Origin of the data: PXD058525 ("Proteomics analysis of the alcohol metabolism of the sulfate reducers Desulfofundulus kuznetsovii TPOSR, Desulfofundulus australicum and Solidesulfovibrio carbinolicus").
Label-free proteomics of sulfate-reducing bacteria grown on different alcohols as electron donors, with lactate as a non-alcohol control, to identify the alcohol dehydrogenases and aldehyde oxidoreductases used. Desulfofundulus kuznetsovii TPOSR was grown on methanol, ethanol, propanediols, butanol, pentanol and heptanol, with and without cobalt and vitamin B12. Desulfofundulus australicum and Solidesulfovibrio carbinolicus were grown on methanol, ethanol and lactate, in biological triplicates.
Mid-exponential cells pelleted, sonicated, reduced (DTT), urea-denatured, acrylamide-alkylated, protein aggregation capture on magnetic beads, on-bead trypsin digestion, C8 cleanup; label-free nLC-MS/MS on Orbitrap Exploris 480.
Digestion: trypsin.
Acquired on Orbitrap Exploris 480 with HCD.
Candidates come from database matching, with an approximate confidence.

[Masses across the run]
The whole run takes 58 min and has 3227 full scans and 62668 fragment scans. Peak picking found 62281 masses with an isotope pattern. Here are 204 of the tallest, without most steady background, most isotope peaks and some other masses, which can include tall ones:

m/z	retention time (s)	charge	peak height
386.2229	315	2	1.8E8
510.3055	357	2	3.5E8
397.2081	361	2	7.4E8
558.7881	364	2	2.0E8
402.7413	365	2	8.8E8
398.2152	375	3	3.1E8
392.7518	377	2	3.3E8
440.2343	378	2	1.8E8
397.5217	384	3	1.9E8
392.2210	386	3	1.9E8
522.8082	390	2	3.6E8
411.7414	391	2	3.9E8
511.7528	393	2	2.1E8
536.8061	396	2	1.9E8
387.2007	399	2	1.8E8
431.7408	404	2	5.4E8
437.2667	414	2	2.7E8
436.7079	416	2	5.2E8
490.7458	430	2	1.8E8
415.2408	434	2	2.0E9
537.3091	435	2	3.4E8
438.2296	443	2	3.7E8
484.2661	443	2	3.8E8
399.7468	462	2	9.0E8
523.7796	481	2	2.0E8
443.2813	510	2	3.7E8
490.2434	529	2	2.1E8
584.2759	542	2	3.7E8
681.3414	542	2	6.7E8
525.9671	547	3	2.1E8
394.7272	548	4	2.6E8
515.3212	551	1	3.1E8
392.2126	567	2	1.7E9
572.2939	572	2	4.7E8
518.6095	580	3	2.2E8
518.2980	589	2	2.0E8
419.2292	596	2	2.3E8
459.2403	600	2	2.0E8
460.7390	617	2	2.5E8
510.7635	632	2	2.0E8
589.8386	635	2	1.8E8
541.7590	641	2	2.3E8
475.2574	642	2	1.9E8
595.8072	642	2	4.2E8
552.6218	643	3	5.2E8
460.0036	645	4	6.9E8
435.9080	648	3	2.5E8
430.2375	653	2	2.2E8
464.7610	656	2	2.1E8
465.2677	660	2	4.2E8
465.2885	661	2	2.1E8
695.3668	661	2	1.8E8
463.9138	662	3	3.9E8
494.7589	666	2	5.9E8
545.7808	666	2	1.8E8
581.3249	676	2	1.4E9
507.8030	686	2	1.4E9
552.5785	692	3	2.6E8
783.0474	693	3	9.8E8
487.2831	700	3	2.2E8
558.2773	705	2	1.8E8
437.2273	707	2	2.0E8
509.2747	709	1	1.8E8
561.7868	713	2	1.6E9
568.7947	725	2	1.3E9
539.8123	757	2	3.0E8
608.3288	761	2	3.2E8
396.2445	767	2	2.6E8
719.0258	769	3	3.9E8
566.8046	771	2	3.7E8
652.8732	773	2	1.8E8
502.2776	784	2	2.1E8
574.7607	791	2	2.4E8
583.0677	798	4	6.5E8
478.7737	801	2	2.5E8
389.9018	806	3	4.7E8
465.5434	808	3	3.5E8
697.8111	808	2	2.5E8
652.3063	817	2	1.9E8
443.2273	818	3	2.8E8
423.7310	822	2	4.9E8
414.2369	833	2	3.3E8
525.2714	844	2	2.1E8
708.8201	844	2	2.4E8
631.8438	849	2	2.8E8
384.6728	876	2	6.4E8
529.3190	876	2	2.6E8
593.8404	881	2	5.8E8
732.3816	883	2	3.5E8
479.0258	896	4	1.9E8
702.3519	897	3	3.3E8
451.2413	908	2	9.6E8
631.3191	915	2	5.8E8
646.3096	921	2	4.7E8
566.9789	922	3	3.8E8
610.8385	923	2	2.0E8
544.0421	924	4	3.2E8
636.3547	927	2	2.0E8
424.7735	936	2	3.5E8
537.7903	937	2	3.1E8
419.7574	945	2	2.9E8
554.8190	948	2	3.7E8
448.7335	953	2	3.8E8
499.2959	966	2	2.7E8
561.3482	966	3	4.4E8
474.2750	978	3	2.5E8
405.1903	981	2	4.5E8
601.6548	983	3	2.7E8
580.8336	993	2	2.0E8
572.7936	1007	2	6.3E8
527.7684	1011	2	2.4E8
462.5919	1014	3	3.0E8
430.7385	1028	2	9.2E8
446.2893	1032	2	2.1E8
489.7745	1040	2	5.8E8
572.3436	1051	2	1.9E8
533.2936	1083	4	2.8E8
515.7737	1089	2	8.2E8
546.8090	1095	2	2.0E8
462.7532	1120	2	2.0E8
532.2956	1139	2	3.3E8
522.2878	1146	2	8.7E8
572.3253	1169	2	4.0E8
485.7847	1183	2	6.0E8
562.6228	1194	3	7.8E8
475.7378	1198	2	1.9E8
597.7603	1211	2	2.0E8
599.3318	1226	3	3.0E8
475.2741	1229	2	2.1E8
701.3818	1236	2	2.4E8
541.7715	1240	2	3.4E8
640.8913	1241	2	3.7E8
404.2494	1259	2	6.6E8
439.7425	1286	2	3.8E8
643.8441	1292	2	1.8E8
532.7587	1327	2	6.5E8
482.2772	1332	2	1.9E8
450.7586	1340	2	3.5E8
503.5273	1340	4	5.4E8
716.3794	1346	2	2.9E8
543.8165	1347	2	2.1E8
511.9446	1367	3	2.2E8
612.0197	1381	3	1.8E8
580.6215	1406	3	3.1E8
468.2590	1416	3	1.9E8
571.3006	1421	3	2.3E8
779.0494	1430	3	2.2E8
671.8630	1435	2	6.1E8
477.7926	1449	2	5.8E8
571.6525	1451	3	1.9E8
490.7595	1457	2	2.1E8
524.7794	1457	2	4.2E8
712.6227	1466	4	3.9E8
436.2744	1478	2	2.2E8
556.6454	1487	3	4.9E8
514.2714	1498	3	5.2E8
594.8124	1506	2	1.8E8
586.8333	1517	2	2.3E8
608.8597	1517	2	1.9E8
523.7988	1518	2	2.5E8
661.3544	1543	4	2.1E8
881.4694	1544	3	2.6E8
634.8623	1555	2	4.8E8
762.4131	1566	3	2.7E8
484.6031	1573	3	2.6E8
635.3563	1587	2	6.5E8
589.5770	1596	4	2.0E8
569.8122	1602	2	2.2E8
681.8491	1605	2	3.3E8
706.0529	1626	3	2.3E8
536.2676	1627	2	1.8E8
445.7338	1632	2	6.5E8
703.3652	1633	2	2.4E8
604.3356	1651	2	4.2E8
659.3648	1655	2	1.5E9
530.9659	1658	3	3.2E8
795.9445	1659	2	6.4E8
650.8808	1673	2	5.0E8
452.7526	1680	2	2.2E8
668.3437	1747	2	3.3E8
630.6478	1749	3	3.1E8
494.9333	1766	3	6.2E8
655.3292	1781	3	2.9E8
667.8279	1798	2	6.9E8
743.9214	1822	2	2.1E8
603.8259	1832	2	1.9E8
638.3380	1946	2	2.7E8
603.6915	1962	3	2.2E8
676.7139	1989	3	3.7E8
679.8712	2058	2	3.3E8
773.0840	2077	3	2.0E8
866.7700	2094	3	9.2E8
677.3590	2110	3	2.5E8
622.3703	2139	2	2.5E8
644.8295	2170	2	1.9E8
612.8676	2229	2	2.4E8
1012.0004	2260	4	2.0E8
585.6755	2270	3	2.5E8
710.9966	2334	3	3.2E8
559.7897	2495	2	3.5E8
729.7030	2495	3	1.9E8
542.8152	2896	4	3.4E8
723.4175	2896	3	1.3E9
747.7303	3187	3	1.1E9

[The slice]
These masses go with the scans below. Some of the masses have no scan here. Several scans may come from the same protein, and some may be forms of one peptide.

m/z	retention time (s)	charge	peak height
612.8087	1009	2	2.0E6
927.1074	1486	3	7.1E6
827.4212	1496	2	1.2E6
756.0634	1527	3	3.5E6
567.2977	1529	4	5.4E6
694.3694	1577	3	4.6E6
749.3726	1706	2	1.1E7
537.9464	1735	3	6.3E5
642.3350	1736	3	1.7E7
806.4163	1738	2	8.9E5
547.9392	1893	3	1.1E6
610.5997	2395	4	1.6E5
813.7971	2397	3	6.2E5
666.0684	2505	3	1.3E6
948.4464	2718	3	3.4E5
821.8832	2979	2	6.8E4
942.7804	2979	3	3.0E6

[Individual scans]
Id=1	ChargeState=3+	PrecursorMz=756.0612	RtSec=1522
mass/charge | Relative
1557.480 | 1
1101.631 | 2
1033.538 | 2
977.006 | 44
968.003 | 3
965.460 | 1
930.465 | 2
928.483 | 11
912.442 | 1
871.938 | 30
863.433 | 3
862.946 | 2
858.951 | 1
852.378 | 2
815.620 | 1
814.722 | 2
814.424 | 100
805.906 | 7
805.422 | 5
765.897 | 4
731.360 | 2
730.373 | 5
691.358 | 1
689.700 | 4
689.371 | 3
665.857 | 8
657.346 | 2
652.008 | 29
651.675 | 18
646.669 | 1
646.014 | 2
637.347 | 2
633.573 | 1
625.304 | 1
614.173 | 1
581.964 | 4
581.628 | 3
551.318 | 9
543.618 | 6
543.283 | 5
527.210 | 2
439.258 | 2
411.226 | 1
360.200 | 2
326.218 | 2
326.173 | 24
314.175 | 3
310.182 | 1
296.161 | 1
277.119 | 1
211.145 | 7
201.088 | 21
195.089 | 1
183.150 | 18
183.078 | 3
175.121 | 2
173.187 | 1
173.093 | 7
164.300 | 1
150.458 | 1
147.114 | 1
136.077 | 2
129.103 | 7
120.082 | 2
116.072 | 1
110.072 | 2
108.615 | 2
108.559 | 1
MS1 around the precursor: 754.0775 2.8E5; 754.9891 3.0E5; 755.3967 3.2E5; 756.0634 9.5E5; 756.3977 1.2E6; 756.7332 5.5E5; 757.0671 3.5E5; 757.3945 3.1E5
Fragment matches:
y15^2 814.42
y18^2 977.01
y16^2 871.94
y18^3 isotope 652.01
PID internal 326.17
b2 201.09
LP-28 internal 183.15
y18^3 651.68
y17^2 928.48
y9^2 551.32
y12^2 665.86
a2 173.09
LP internal 211.15
y15-17^2 805.91
y15-18^2 805.42
y13^2 730.37
y14^2 765.90
y19^3 isotope 689.70
b2-18 183.08
b3 314.18
y18-18^2 968.00
y16-17^2 863.43
y19^3 689.37
y1 175.12
LPID internal 439.26
y9 1101.63
y6-17 657.35
y16-18^2 862.95
y19^2 1033.54
b14-18^2 731.36
PAEGGD internal 527.21
y3 360.20
y11^2 637.35
b3-18 296.16
b4 411.23
Best match: EALPIDPAEGGDWKLTGRGQR
Certainty: 0.99
Alternative assignments: none

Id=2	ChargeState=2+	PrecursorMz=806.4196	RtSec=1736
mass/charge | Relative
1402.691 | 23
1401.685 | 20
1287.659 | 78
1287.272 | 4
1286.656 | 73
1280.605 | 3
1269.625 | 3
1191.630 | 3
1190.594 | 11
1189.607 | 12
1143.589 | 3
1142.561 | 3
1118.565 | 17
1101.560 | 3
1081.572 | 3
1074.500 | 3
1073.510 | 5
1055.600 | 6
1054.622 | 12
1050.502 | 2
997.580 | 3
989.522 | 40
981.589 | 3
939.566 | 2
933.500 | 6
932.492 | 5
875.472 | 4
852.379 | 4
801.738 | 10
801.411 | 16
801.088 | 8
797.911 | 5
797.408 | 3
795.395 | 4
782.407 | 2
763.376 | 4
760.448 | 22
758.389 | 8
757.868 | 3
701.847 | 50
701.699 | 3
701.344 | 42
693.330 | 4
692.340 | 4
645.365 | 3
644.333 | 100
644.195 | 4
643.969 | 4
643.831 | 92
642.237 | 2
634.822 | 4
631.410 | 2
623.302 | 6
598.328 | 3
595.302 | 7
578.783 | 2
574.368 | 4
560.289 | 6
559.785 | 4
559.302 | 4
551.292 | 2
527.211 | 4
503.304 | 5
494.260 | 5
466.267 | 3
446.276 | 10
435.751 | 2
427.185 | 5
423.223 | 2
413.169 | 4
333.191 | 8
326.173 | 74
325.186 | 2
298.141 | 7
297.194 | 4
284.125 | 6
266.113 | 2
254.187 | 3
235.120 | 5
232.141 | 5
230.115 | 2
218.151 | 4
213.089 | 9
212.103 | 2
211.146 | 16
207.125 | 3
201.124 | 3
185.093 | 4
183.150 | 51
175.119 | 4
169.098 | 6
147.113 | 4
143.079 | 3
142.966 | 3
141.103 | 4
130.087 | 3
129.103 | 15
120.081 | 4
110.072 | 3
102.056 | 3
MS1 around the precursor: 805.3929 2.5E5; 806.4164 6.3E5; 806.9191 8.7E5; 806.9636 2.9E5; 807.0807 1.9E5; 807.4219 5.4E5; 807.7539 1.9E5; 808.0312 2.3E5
Fragment matches:
y12^2 isotope 644.33
y12^2 643.83
y12 isotope 1287.66
b3 326.17
y12 1286.66
a2 183.15
y13^2 isotope 701.85
y13^2 701.34
y9 989.52
y13 isotope 1402.69
y6 760.45
y13 1401.69
y10 1118.57
b2 211.15
y11 1189.61
y4 446.28
DP internal 213.09
y3 333.19
y11^2 595.30
PAE internal 298.14
b6 623.30
DPA internal 284.13
PA internal 169.10
y8 isotope 933.50
b5 494.26
y8 932.49
y2 232.14
prec-17^2 797.91
y12-18^2 634.82
b9 852.38
DPAE internal 413.17
PAEGGD internal 527.21
y13-18^2 692.34
y10^2 559.79
DP-28 internal 185.09
y7 875.47
y5 574.37
PA-28 internal 141.10
y1 175.12
y12-17 1269.63
prec-18^2 797.41
imm(E) 102.06
a5 466.27
b4 423.22
Best match: PIDPAEGGDWKLTGR
Certainty: 0.99
Alternative assignments: none

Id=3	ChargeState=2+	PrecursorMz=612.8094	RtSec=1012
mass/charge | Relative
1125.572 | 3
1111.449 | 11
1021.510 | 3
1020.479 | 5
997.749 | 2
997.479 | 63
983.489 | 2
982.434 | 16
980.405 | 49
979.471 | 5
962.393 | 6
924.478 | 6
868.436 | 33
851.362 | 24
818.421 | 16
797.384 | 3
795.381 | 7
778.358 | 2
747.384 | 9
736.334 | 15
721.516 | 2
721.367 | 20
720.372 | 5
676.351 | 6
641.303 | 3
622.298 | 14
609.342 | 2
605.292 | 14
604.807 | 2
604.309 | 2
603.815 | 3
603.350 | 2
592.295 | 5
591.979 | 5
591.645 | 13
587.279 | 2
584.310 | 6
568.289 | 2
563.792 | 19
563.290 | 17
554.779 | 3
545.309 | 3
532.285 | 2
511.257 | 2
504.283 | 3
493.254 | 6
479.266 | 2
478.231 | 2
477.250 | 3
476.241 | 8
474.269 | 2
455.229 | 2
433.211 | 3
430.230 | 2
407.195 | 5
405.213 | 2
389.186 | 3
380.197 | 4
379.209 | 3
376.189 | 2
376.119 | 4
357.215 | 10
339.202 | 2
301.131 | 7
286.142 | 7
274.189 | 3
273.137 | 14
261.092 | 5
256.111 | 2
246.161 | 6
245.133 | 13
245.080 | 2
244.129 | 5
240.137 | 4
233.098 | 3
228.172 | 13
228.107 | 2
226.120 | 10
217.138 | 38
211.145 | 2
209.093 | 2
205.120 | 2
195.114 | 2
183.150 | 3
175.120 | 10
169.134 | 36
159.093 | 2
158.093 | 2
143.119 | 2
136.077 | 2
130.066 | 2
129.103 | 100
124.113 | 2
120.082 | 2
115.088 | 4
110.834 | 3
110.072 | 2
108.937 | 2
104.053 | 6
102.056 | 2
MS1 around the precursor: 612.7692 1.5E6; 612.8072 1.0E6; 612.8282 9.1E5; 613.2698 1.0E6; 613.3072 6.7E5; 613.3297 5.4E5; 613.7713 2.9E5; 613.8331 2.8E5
Fragment matches:
y8 818.42
b2-18 226.12
y1 175.12
y7 747.38
imm(M) 104.05
y6 676.35
b2 244.13
b3 407.20
y2 274.19
b3-18 389.19
y5 545.31
imm(E) 102.06
y4 474.27
y1-17 158.09
b4 478.23
imm(Y) 136.08
Best match: DKYAAMAAEVR
Certainty: 0.90
Alternative assignments: none
Likely interfering peptide: VKEFVENGFR/2 at m/z 612.83, with b2 228.17, b3 357.22, y3 379.21, y4 493.25, b4 504.28, b5 603.35, y5 622.30, y6 721.37, y7 868.44, y8 997.48, y9 1125.57

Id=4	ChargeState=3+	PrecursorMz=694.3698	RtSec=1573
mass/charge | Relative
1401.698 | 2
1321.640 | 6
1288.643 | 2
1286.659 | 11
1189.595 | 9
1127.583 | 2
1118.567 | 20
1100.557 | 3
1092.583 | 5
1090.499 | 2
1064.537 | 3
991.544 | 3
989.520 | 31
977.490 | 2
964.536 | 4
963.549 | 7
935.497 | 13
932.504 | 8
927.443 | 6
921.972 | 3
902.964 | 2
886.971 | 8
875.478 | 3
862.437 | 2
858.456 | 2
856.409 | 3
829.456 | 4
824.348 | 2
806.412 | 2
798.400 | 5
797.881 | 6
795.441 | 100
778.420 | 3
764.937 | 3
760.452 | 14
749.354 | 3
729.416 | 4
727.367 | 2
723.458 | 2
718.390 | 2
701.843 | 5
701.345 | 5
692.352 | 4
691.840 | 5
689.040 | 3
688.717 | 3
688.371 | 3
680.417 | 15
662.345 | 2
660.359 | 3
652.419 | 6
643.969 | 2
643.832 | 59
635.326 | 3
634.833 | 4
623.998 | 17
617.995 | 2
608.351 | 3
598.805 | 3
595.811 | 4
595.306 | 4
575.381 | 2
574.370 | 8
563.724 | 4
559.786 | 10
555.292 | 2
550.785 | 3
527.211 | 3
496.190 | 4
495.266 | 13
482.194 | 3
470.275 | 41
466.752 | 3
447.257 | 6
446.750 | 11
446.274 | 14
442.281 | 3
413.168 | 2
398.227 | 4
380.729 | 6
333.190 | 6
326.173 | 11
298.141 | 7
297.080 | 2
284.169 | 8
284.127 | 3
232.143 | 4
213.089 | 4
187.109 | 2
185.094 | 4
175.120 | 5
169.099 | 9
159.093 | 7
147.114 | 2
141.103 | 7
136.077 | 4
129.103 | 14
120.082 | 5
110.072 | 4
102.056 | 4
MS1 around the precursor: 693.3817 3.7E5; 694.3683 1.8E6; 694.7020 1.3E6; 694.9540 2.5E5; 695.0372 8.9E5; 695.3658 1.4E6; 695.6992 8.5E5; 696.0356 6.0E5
Against scan 2, this peptide measures about 469.26 Da heavier. Shared peaks include scan 2's y10, y10^2, y11, y11^2, y12, y12^2, y13 and y13^2. Shifted by that mass: scan 2's b2 to 680.42 (b6 here), b3 to 795.44 (b7 here), b6 to 1092.58 (b10 here), b9 to 1321.64 (b13 here).
Fragment matches:
b7 795.44
y12^2 643.83
b4 470.28
y9 989.52
y10 1118.57
b6 680.42
y4 446.27
y6 760.45
y9^2 495.27
PID internal 326.17
b8^2 446.75
y12 1286.66
y10^2 559.79
y11 1189.60
PA internal 169.10
y5 574.37
b5^2 284.17
y8 932.50
imm(W) 159.09
PAE internal 298.14
PA-28 internal 141.10
a6 652.42
y6^2 380.73
y3 333.19
b13 1321.64
y13^2 isotope 701.84
y13^2 701.35
b10 1092.58
y1 175.12
DP-28 internal 185.09
y2 232.14
imm(E) 102.06
DP internal 213.09
y11^2 isotope 595.81
b7^2 398.23
y12-18^2 634.83
y11^2 595.31
DPA internal 284.13
y7 875.48
y12-17^2 635.33
y10-18^2 550.79
PAEGGD internal 527.21
prec-18^3 688.37
a4 442.28
b7-17 778.42
y10-18 1100.56
y8^2 466.75
y15^2 806.41
y7-17 858.46
y13 1401.70
DPAE internal 413.17
Best match: REALPIDPAEGGDWKLTGR
Certainty: 0.99
Alternative assignments: none

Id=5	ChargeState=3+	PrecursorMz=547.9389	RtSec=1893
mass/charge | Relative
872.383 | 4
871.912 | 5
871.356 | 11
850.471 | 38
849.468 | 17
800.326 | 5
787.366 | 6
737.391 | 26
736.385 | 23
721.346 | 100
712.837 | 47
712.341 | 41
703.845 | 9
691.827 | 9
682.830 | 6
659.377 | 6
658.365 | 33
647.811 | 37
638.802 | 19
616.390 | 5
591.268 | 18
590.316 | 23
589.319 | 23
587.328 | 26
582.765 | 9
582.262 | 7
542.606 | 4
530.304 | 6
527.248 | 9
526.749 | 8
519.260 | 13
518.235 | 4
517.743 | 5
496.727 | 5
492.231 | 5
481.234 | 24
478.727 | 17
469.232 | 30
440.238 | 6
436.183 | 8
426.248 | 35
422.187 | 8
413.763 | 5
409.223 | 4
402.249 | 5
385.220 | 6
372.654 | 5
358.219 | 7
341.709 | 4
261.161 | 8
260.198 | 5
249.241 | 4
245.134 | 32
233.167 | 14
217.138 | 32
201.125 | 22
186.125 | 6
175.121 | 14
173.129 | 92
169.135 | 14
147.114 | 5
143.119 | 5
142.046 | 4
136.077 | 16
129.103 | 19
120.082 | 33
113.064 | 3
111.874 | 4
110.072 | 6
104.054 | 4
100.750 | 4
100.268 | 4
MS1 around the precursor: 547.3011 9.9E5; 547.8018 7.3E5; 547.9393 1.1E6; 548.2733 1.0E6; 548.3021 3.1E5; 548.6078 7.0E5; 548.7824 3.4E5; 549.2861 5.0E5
Fragment matches:
y13^2 721.35
a2 173.13
y13-17^2 712.84
y13-18^2 712.34
y12^2 647.81
y6 658.37
imm(F) 120.08
y5 587.33
y13^3 481.23
b5 590.32
b2 201.13
y12-18^2 638.80
y11^2 591.27
y1 175.12
LF-28 internal 233.17
b8 871.36
y11-17^2 582.77
y10^2 isotope 527.25
y10^2 526.75
LF internal 261.16
y11-18^2 582.26
y3-17 385.22
y4 530.30
y3 402.25
b7 800.33
y10-18^2 517.74
y10-17^2 518.24
Best match: SLFLEDGALAGQNIR, carrying a calcium ion in place of two protons (+37.947 Da) at an undetermined site
Certainty: 0.90
Alternative assignments: none

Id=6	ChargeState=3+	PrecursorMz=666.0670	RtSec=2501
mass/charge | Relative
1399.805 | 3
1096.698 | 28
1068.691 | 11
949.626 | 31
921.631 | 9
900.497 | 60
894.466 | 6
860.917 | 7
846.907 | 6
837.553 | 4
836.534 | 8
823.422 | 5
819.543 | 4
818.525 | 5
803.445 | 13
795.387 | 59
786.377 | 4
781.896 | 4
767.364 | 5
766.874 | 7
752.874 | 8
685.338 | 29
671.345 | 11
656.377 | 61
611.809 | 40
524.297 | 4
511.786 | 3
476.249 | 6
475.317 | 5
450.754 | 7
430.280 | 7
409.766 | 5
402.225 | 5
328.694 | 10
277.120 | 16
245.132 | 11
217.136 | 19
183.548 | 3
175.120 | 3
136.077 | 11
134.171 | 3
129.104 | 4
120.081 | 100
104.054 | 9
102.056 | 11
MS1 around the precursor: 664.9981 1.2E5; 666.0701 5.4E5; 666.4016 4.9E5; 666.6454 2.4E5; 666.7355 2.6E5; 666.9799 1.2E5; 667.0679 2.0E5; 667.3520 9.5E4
Fragment matches:
imm(F) 120.08
y6 656.38
y8 900.50
b9 949.63
b10 1096.70
FP-28 internal 217.14
y7 803.45
FP internal 245.13
imm(E) 102.06
y6^2 328.69
a9 921.63
b8 836.53
y8^2 450.75
y4 430.28
b8-18 818.53
b9^2 475.32
b8-18^2 409.77
y7^2 402.23
a2 129.10
y1 175.12
Best match: VGLLRPVTLFPFPEAALR
Certainty: 0.90
Alternative assignments: none

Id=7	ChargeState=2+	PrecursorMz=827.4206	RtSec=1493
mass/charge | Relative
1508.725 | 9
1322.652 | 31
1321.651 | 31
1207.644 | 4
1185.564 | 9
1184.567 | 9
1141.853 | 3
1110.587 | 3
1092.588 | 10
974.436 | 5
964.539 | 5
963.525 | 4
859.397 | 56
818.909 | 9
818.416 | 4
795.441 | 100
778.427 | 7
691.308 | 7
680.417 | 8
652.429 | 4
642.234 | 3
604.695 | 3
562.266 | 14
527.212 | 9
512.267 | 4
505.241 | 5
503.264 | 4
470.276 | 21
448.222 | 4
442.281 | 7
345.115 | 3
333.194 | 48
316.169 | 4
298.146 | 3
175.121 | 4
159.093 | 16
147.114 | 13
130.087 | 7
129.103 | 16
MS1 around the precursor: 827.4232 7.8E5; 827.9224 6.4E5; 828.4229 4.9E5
Against scan 4, this peptide measures about 427.26 Da lighter. Recurring here: scan 4's b4, b6, b7, b10 and b13. Moved by the same mass: that scan's y5 to 147.11 (y1 here), y6 to 333.19 (y2 here), y7 to 448.22 (y3 here), y8 to 505.24 (y4 here), y9 to 562.27 (y5 here).
Fragment matches:
b7 795.44
y8 859.40
y2 333.19
b13 isotope 1322.65
b13 1321.65
b4 470.28
imm(W) 159.09
y1-18 129.10
y5 562.27
y1 147.11
b10 1092.59
y11 isotope 1185.56
y11 1184.57
prec-17^2 818.91
PAEGGD internal 527.21
b6 680.42
y1-17 130.09
a4 442.28
y6 691.31
y9 974.44
y4 505.24
y2-17 316.17
b9 963.53
y3 448.22
prec-18^2 818.42
Best match: REALPIDPAEGGDWK
Certainty: 0.99
Alternative assignments: none

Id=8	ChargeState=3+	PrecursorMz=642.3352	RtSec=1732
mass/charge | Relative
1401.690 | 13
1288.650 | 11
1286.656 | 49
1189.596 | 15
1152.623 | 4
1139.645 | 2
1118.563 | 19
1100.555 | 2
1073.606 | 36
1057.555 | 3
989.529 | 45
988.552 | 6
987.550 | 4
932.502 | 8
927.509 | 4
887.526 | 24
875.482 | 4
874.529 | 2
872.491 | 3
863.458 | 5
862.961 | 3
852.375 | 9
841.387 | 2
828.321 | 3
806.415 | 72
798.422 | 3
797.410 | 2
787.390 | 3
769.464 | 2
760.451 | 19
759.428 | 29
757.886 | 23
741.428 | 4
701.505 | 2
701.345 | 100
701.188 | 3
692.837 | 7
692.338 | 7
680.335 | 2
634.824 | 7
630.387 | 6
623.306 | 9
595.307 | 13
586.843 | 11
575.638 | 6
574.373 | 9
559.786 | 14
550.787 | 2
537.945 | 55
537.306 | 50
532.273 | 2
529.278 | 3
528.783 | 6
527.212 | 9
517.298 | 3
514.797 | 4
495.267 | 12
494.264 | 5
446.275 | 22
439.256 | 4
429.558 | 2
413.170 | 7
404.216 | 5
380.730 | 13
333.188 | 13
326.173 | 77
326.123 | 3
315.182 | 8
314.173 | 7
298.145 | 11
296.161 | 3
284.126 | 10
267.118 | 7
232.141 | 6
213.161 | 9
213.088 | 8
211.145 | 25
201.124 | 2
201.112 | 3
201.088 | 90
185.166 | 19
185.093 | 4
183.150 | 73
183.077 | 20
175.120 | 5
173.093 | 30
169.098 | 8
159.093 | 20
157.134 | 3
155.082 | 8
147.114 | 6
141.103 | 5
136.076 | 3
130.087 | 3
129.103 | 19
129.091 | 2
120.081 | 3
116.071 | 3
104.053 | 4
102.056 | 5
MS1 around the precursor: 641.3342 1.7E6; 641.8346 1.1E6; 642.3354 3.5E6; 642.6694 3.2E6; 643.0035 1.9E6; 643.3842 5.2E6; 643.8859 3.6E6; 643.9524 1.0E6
Compared with scan 4, the neutral mass is about 156.10 Da lighter. The peaks in common include that scan's y10, y10^2, y11, y11^2, y12, y13, y13^2 and y15^2. Shifted by that mass: that scan's b4 to 314.17 (b3 here).
Fragment matches:
y13^2 701.35
b2 201.09
PID internal 326.17
LP-28 internal 183.15
y15^2 806.42
y15^3 537.95
y12 1286.66
y9 989.53
a2 173.09
LP internal 211.15
y14^2 757.89
y4 446.28
imm(W) 159.09
b2-18 183.08
y10 1118.56
y6 760.45
y11 1189.60
y10^2 559.79
y13 1401.69
y3 333.19
y6^2 380.73
y11^2 595.31
y9^2 495.27
DPA internal 284.13
PAEGGD internal 527.21
y5 574.37
PIDPAE internal 623.31
y8 932.50
PA internal 169.10
y3-18 315.18
DP internal 213.09
y12-18^2 634.82
y13-17^2 692.84
b3 314.17
y13-18^2 692.34
DPAE internal 413.17
y2 232.14
y16^3 575.64
PA-28 internal 141.10
y16^2 isotope 863.46
y1 175.12
a1 102.06
PIDPA internal 494.26
LPID internal 439.26
DP-28 internal 185.09
y7 875.48
y16^2 862.96
b3-18 296.16
y10-18^2 550.79
y10-18 1100.56
y15-18^2 797.41
Best match: EALPIDPAEGGDWKLTGR
Certainty: 0.99
Alternative assignments: none

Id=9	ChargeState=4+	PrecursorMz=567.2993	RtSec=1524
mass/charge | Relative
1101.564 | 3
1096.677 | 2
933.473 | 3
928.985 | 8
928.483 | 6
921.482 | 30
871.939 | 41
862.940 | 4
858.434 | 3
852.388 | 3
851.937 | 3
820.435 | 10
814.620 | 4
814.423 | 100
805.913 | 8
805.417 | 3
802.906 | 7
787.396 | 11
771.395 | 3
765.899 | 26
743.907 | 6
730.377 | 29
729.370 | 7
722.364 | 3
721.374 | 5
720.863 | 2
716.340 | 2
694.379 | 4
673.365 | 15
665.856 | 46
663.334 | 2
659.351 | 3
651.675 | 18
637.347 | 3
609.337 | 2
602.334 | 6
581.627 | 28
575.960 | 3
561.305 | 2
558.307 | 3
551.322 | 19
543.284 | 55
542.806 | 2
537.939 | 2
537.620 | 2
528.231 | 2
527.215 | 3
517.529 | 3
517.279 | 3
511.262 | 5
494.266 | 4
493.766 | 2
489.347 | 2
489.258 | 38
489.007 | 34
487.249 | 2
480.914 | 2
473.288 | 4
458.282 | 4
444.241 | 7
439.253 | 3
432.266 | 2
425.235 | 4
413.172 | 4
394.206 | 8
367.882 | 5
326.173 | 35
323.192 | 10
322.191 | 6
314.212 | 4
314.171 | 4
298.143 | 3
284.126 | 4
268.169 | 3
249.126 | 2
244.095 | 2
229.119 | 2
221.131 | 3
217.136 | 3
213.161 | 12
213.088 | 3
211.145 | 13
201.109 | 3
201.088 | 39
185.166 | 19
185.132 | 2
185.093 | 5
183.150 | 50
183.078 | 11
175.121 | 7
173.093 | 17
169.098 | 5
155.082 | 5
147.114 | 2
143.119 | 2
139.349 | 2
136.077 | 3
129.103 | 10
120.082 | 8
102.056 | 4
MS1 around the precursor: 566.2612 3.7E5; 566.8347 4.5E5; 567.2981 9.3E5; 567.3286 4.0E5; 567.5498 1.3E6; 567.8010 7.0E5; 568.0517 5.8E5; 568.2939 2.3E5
Same neutral mass as scan 1, in a different charge state and at about the same time. The peaks in common include scan 1's y11^2, y12^2, y13^2, y14^2, y15^2, y16^2, y17^2 and y18^3.
Fragment matches:
y15^2 814.42
y15^3 543.28
LP-28 internal 183.15
y12^2 665.86
y16^2 871.94
b2 201.09
y18^4 isotope 489.26
PID internal 326.17
y18^4 489.01
y13^2 730.38
y16^3 581.63
y14^2 765.90
y9^2 551.32
y18^3 651.68
a2 173.09
LP internal 211.15
b2-18 183.08
y17^2 isotope 928.99
y15-17^2 805.91
y12^3 444.24
y1 175.12
y17^2 928.48
y9^3 367.88
y13-18^2 721.37
DP-28 internal 185.09
PA internal 169.10
y16-18^2 862.94
b3 314.17
a1 102.06
DPA internal 284.13
y8^2 458.28
PIDPA internal 494.27
y11^3 425.24
DPAE internal 413.17
DP internal 213.09
PAEGGD internal 527.22
y15-18^2 805.42
y19^4 isotope 517.53
PAE internal 298.14
y19^4 517.28
y11^2 637.35
ID internal 229.12
y9-17^2 542.81
EGG internal 244.10
y13^3 487.25
AL internal 185.13
Best match: EALPIDPAEGGDWKLTGRGQR
Certainty: 0.99
Alternative assignments: none

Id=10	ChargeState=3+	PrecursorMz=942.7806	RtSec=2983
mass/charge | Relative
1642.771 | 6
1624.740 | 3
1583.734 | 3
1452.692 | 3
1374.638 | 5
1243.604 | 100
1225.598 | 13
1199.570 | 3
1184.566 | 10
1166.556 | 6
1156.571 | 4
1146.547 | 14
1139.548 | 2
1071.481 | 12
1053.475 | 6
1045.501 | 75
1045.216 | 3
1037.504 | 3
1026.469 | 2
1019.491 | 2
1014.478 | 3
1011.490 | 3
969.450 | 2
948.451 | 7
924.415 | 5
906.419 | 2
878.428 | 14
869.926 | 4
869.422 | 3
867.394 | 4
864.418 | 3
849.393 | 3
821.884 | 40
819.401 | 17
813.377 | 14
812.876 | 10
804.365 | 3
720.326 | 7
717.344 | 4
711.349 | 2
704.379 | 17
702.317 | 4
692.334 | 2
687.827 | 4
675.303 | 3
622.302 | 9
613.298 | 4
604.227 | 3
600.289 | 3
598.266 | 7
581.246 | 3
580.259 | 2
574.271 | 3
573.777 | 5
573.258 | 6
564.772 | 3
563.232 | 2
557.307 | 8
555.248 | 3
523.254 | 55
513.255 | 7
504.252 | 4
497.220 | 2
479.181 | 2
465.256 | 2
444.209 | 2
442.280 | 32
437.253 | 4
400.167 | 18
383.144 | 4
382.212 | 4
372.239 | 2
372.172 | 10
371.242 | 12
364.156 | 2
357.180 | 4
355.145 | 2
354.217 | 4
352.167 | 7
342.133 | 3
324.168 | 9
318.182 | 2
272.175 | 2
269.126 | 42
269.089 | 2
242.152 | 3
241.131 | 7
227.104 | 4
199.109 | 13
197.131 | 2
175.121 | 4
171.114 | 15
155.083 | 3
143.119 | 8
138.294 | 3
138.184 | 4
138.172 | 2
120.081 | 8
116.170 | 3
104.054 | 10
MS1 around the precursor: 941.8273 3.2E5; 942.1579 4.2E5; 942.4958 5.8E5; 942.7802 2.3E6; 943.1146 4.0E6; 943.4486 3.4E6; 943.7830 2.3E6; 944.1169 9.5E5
Fragment matches:
y11 1243.60
y9 1045.50
y9^2 523.25
PGN internal 269.13
y15^2 821.88
y4 442.28
PGNM internal 400.17
y6 704.38
y7 819.40
b2 171.11
y15-17^2 813.38
y16^2 878.43
y10 1146.55
y11-18 1225.60
PT internal 199.11
y3 371.24
b10 1071.48
y15-18^2 812.88
b11 1184.57
imm(M) 104.05
y11^2 622.30
a2 143.12
y5 557.31
imm(F) 120.08
PGNMPT internal 598.27
FFG internal 352.17
y8 948.45
b7 720.33
b11-18 1166.56
b10-18 1053.48
b6 573.26
y15 1642.77
y10^2 573.78
y12 1374.64
b9 924.42
y1 175.12
b8 867.39
y12^2 687.83
y11-18^2 613.30
a11 1156.57
y16-17^2 869.93
PE internal 227.10
b7-18 702.32
b4 357.18
y3-17 354.22
LPGN internal 382.21
b6-18 555.25
PG internal 155.08
y16-18^2 869.42
b3 242.15
PED internal 342.13
y15-18 1624.74
b15 1583.73
PEDFD internal 604.23
y10-18^2 564.77
b14 1452.69
b8-18 849.39
a7 692.33
b9-18 906.42
GFL internal 318.18
FGFL internal 465.26
b5 444.21
PGNMP internal 497.22
DSEF internal 479.18
PV internal 197.13
Best match: GLADSEFFGFLPGNMPTPEDFDAPVR
Certainty: 0.99
Alternative assignments: none

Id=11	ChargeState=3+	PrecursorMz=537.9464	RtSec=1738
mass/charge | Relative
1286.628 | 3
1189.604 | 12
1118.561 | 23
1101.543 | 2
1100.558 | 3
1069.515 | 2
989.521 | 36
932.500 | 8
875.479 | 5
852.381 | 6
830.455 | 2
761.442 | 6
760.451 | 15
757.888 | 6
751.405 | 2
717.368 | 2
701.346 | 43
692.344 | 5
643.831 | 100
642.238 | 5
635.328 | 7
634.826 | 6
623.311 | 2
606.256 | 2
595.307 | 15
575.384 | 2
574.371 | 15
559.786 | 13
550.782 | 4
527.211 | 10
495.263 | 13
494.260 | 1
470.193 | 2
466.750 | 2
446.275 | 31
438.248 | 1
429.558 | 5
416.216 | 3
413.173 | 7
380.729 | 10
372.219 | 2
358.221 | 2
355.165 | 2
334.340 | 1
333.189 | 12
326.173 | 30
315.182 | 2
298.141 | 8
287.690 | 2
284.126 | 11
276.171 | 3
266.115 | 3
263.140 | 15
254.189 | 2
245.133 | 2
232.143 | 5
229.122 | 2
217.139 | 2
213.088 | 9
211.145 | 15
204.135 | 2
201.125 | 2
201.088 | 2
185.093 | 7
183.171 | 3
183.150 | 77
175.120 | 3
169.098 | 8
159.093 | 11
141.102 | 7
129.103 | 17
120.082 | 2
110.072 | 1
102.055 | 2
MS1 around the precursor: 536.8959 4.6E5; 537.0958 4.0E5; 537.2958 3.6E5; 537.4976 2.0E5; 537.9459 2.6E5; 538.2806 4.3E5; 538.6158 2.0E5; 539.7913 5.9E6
Same neutral mass as scan 2, at another charge and at about the same time. Recurring here: that scan's y8, y9, y10, y10^2, y11, y11^2, y12^2 and y13^2.
Fragment matches:
y12^2 643.83
a2 183.15
y13^2 701.35
y9 989.52
y4 446.28
b3 326.17
y10 1118.56
y11^2 595.31
y6 760.45
b2 211.15
y5 574.37
y10^2 559.79
y9^2 495.26
y11 1189.60
y3 333.19
DPA internal 284.13
imm(W) 159.09
y6^2 380.73
PAEGGD internal 527.21
DP internal 213.09
PAE internal 298.14
PA internal 169.10
y8 932.50
DP-28 internal 185.09
PA-28 internal 141.10
y12-18^2 isotope 635.33
y12-18^2 634.83
y14^2 757.89
b9 852.38
y13-18^2 692.34
y2 232.14
y7 875.48
y12^3 429.56
y10-18^2 550.78
y1 175.12
y10-18 1100.56
ID-28 internal 201.13
y5^2 287.69
b6 623.31
PAEG internal 355.17
y3-18 315.18
y6-17^2 372.22
imm(E) 102.06
ID internal 229.12
y10-17 1101.54
AE internal 201.09
y8^2 466.75
b5 494.26
y7^2 438.25
Best match: PIDPAEGGDWKLTGR
Certainty: 0.99
Alternative assignments: none

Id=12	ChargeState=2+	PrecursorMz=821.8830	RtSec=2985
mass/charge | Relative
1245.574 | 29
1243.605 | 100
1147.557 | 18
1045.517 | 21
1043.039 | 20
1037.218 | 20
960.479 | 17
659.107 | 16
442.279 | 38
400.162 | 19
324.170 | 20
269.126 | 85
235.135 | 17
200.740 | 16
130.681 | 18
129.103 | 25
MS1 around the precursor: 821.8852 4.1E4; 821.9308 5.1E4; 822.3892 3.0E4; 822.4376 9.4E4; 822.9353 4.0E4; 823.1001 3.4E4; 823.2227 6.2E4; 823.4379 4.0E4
Against scan 10, the neutral mass is about 1183.57 Da lighter. The two peak together, so the shorter may have broken off the longer in the ion source. Shared peaks include scan 10's y4 and y11. Shifted by that mass: scan 10's b14 to 269.13 (b3 here), b15 to 400.16 (b4 here).
Fragment matches:
y11 1243.61
b3 269.13
y4 442.28
b4 400.16
Best match: PGNMPTPEDFDAPVR
Certainty: 0.60
Alternative assignments: none

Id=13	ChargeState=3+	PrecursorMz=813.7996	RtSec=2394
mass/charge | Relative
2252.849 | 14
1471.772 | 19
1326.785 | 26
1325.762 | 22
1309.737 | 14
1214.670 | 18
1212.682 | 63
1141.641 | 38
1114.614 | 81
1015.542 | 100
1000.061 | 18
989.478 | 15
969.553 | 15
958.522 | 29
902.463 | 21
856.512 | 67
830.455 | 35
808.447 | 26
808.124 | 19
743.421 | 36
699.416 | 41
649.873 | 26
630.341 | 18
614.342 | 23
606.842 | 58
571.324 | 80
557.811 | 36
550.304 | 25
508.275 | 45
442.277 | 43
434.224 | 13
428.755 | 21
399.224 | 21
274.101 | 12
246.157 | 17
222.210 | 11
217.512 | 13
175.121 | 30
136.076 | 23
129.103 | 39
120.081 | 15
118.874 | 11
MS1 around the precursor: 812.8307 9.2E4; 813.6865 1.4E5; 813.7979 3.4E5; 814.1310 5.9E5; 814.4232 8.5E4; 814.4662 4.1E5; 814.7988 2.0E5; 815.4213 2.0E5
Fragment matches:
y9 1015.54
y10 1114.61
y5 571.32
b7 856.51
b11 1212.68
b11^2 606.84
y9^2 508.28
y4 442.28
y6 699.42
b10 1141.64
y10^2 557.81
b6 743.42
y7 830.46
y1 175.12
y8 958.52
y12^2 649.87
y11^2 614.34
imm(Y) 136.08
b12 1325.76
ILGD internal 399.22
b7^2 428.76
prec-17^3 808.12
b5 630.34
y2 246.16
b3 434.22
Best match: YRNPVLILGDAIVGQMKEPVAR
Certainty: 0.90
Alternative assignments: none

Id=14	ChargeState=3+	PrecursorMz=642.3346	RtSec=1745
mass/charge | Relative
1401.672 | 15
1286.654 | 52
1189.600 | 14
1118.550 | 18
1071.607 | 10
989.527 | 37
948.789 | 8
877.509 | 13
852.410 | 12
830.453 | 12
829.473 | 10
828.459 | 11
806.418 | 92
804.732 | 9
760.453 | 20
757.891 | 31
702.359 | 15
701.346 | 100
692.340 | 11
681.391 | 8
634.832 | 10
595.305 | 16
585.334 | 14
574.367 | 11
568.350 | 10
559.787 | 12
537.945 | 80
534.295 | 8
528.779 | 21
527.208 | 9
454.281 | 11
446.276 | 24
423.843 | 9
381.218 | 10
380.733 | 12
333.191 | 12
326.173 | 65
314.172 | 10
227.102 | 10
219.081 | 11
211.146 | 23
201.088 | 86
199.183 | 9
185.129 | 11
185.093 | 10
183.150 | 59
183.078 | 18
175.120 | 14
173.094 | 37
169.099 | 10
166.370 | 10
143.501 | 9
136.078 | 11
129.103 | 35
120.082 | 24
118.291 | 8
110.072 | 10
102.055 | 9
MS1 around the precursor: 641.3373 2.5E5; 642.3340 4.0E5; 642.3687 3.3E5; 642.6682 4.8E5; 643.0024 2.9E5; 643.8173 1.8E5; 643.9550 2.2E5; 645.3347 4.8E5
The same precursor as scan 8 and at about the same time. The peaks in common include scan 8's y11, y11^2, y12, y13, y13^2, y14^2, y15^2 and y15^3.
Fragment matches:
y13^2 701.35
y15^2 806.42
b2 201.09
y15^3 537.95
PID internal 326.17
LP-28 internal 183.15
y12 1286.65
y9 989.53
a2 173.09
y14^2 757.89
y4 446.28
LP internal 211.15
y6 760.45
y10 1118.55
b2-18 183.08
y11^2 595.31
y13 1401.67
y11 1189.60
y1 175.12
y3 333.19
y6^2 380.73
y10^2 559.79
y5 574.37
y13-18^2 692.34
AL internal 185.13
y12-18^2 634.83
b3 314.17
PA internal 169.10
a1 102.06
Best match: EALPIDPAEGGDWKLTGR
Certainty: 0.99
Alternative assignments: none

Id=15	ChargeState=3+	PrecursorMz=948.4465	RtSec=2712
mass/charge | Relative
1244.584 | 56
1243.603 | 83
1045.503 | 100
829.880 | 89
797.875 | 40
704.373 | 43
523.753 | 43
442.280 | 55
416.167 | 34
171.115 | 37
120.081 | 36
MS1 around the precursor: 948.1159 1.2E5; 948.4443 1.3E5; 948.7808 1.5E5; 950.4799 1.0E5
Fragment matches:
y9 1045.50
y15^2 829.88
y11 1243.60
y4 442.28
y6 704.37
b2 171.12
imm(F) 120.08
Best match: GLADSEFFGFLP(+15.99)GNMPTPEDFDAPVR isolated at M+1
Certainty: 0.35
Alternative assignments: GLADSEFFGFLPGNM(+15.99)PTPEDFDAPVR isolated at M+1 (confidence 0.20)
Too few site-determining ions to place the modification firmly.

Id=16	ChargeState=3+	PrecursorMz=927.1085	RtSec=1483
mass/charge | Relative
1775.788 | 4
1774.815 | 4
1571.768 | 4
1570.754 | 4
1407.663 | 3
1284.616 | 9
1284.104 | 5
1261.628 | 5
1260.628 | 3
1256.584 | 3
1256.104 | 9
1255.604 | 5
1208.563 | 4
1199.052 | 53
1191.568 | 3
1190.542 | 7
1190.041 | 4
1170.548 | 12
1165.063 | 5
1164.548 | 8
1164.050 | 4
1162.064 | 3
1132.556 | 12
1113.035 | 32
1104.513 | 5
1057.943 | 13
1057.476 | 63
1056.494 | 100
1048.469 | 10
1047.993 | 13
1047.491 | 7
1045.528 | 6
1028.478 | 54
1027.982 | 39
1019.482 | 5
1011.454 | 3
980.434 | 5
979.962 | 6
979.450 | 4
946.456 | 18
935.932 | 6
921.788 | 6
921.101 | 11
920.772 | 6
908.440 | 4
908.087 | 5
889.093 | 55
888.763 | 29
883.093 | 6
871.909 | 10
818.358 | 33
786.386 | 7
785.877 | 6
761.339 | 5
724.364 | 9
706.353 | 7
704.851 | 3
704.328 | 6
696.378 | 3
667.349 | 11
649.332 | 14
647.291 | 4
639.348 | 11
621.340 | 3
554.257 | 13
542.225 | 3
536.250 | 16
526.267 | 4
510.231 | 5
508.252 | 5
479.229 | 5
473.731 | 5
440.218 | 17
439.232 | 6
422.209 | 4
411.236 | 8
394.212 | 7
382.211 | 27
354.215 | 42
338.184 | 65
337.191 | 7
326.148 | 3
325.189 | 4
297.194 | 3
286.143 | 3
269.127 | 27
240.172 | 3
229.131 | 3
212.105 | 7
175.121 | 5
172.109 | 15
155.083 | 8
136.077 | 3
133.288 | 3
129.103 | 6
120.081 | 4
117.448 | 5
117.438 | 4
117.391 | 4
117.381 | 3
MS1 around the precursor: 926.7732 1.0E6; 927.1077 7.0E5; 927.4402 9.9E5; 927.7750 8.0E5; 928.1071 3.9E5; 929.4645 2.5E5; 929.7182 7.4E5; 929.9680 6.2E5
Fragment matches:
y20^2 1056.49
y2 338.18
y26^3 isotope 889.09
y19^2 isotope 1028.48
y23^2 1199.05
a5 354.22
y19^2 1027.98
y8 818.36
y21^2 1113.04
y26^3 888.76
b4 269.13
b5 382.21
y9 946.46
PGLGD internal 440.22
b7-18 536.25
b8-18 649.33
b7 554.26
y20-17^2 1047.99
y11 1132.56
y22^2 1170.55
b8 667.35
prec-17^3 921.10
a8 639.35
y16^2 871.91
y25^2 isotope 1284.62
y24^2 isotope 1256.10
b9 724.36
a6 411.24
GP internal 155.08
b14-18 1190.54
b9-18 706.35
y20-18^2 1047.49
b3 212.11
b6 439.23
y17^2 935.93
y14^2 785.88
y6 704.33
prec-18^3 920.77
y10 1045.53
y1 175.12
y4 510.23
y7 761.34
y25^2 1284.10
y12 isotope 1261.63
b12-17 1019.48
y21-17^2 1104.51
y9^2 473.73
y24^2 1255.60
a7 526.27
y5 647.29
GPGL internal 325.19
b14 1208.56
y23-18^2 1190.04
y14 isotope 1571.77
y18^2 979.45
b11 908.44
y14 1570.75
imm(F) 120.08
y13 1407.66
imm(Y) 136.08
LGD internal 286.14
y12 1260.63
Best match: GGPGLGDIGPSQGDYFQSVKGGGHGDYR isolated at M+1
Certainty: 0.99
Alternative assignments: none

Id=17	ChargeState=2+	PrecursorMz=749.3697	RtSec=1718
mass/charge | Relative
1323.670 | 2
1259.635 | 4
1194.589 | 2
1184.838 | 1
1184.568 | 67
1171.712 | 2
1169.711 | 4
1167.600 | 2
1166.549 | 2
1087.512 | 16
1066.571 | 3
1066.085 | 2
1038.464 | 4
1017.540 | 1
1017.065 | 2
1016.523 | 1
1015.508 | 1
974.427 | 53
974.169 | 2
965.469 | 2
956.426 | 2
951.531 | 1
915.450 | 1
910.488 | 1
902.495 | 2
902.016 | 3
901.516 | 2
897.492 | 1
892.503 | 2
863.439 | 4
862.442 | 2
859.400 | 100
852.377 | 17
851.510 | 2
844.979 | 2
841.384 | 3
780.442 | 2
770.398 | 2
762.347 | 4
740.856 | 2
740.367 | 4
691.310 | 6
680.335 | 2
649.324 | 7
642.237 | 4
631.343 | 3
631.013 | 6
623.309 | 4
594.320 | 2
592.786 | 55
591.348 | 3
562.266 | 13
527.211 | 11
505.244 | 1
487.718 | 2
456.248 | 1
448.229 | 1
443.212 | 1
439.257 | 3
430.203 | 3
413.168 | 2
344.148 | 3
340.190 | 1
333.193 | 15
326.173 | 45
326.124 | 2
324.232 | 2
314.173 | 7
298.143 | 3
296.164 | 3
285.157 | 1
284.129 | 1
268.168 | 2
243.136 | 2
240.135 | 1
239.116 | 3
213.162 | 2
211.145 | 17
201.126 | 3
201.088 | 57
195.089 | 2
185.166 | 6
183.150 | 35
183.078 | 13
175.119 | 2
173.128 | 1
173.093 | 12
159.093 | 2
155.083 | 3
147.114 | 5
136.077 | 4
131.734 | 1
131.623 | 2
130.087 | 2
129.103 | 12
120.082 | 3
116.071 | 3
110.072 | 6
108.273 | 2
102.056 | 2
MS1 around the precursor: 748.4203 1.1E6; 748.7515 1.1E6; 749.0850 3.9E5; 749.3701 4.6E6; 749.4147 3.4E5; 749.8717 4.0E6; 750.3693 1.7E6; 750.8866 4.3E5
Relative to scan 7, this peptide measures about 156.10 Da lighter. The peaks in common include scan 7's y1, y2, y4, y5, y6, y8, y9 and y11. Shifted by that mass: that scan's b4 to 314.17 (b3 here).
Fragment matches:
y8 859.40
y11 1184.57
b2 201.09
y11^2 592.79
y9 974.43
PID internal 326.17
LP-28 internal 183.15
LP internal 211.15
y10 1087.51
y2 333.19
b2-18 183.08
y5 562.27
a2 173.09
y1-18 129.10
PAEGGD internal 527.21
b3 314.17
y12^2 649.32
y6 691.31
y1 147.11
PIDPAE internal 623.31
prec-18^2 740.37
y7 762.35
y8-18 841.38
b3-18 296.16
y8^2 430.20
LPID internal 439.26
PAE internal 298.14
y1-17 130.09
y9-18 956.43
y11-18 1166.55
y9^2 487.72
imm(W) 159.09
a1 102.06
LPI internal 324.23
prec-17^2 740.86
DPAE internal 413.17
y4 505.24
Best match: EALPIDPAEGGDWK
Certainty: 0.99
Alternative assignments: none

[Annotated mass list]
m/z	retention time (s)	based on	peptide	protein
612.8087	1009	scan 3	DKYAAMAAEVR	3-methyl-2-oxobutanoate dehydrogenase subunit beta (A0A4P6HNH4)
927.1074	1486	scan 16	GGPGLGDIGPSQGDYFQSVKGGGHGDYR isolated at M+1	3-methyl-2-oxobutanoate dehydrogenase subunit beta (A0A4P6HNH4)
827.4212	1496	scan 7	REALPIDPAEGGDWK	3-methyl-2-oxobutanoate dehydrogenase subunit beta (A0A4P6HNH4)
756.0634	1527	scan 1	EALPIDPAEGGDWKLTGRGQR	3-methyl-2-oxobutanoate dehydrogenase subunit beta (A0A4P6HNH4)
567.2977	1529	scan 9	EALPIDPAEGGDWKLTGRGQR	3-methyl-2-oxobutanoate dehydrogenase subunit beta (A0A4P6HNH4)
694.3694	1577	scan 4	REALPIDPAEGGDWKLTGR	3-methyl-2-oxobutanoate dehydrogenase subunit beta (A0A4P6HNH4)
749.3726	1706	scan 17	EALPIDPAEGGDWK	3-methyl-2-oxobutanoate dehydrogenase subunit beta (A0A4P6HNH4)
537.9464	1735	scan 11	PIDPAEGGDWKLTGR	3-methyl-2-oxobutanoate dehydrogenase subunit beta (A0A4P6HNH4)
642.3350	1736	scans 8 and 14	EALPIDPAEGGDWKLTGR	3-methyl-2-oxobutanoate dehydrogenase subunit beta (A0A4P6HNH4)
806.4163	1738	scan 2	PIDPAEGGDWKLTGR	3-methyl-2-oxobutanoate dehydrogenase subunit beta (A0A4P6HNH4)
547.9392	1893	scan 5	SLFLEDGALAGQNIR + a calcium ion in place of two protons (+37.947 Da) (site open)	3-methyl-2-oxobutanoate dehydrogenase subunit beta (A0A4P6HNH4)
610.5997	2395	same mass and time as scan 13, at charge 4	YRNPVLILGDAIVGQMKEPVAR	3-methyl-2-oxobutanoate dehydrogenase subunit beta (A0A4P6HNH4)
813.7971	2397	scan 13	YRNPVLILGDAIVGQMKEPVAR	3-methyl-2-oxobutanoate dehydrogenase subunit beta (A0A4P6HNH4)
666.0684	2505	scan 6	VGLLRPVTLFPFPEAALR	3-methyl-2-oxobutanoate dehydrogenase subunit beta (A0A4P6HNH4)
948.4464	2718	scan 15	GLADSEFFGFLP(+15.99)GNMPTPEDFDAPVR isolated at M+1 (only a guess)	3-methyl-2-oxobutanoate dehydrogenase subunit beta (A0A4P6HNH4), if the peptide is right
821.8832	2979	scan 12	PGNMPTPEDFDAPVR (uncertain)	3-methyl-2-oxobutanoate dehydrogenase subunit beta (A0A4P6HNH4), if the peptide is right
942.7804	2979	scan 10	GLADSEFFGFLPGNMPTPEDFDAPVR	3-methyl-2-oxobutanoate dehydrogenase subunit beta (A0A4P6HNH4)

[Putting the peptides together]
- Scans 1, 2, 3, 4, 5, 6, 7, 8, 9, 10, 11, 13, 14, 16 and 17: 12 peptides of 3-methyl-2-oxobutanoate dehydrogenase subunit beta (C3Y92_16765, A0A4P6HNH4, Solidesulfovibrio carbinolicus). These scans cover residues 109-136, 162-205, 212-226, 229-239, 276-293 and 322-347 of its 353 residues. Scans 12 and 15 may belong here too.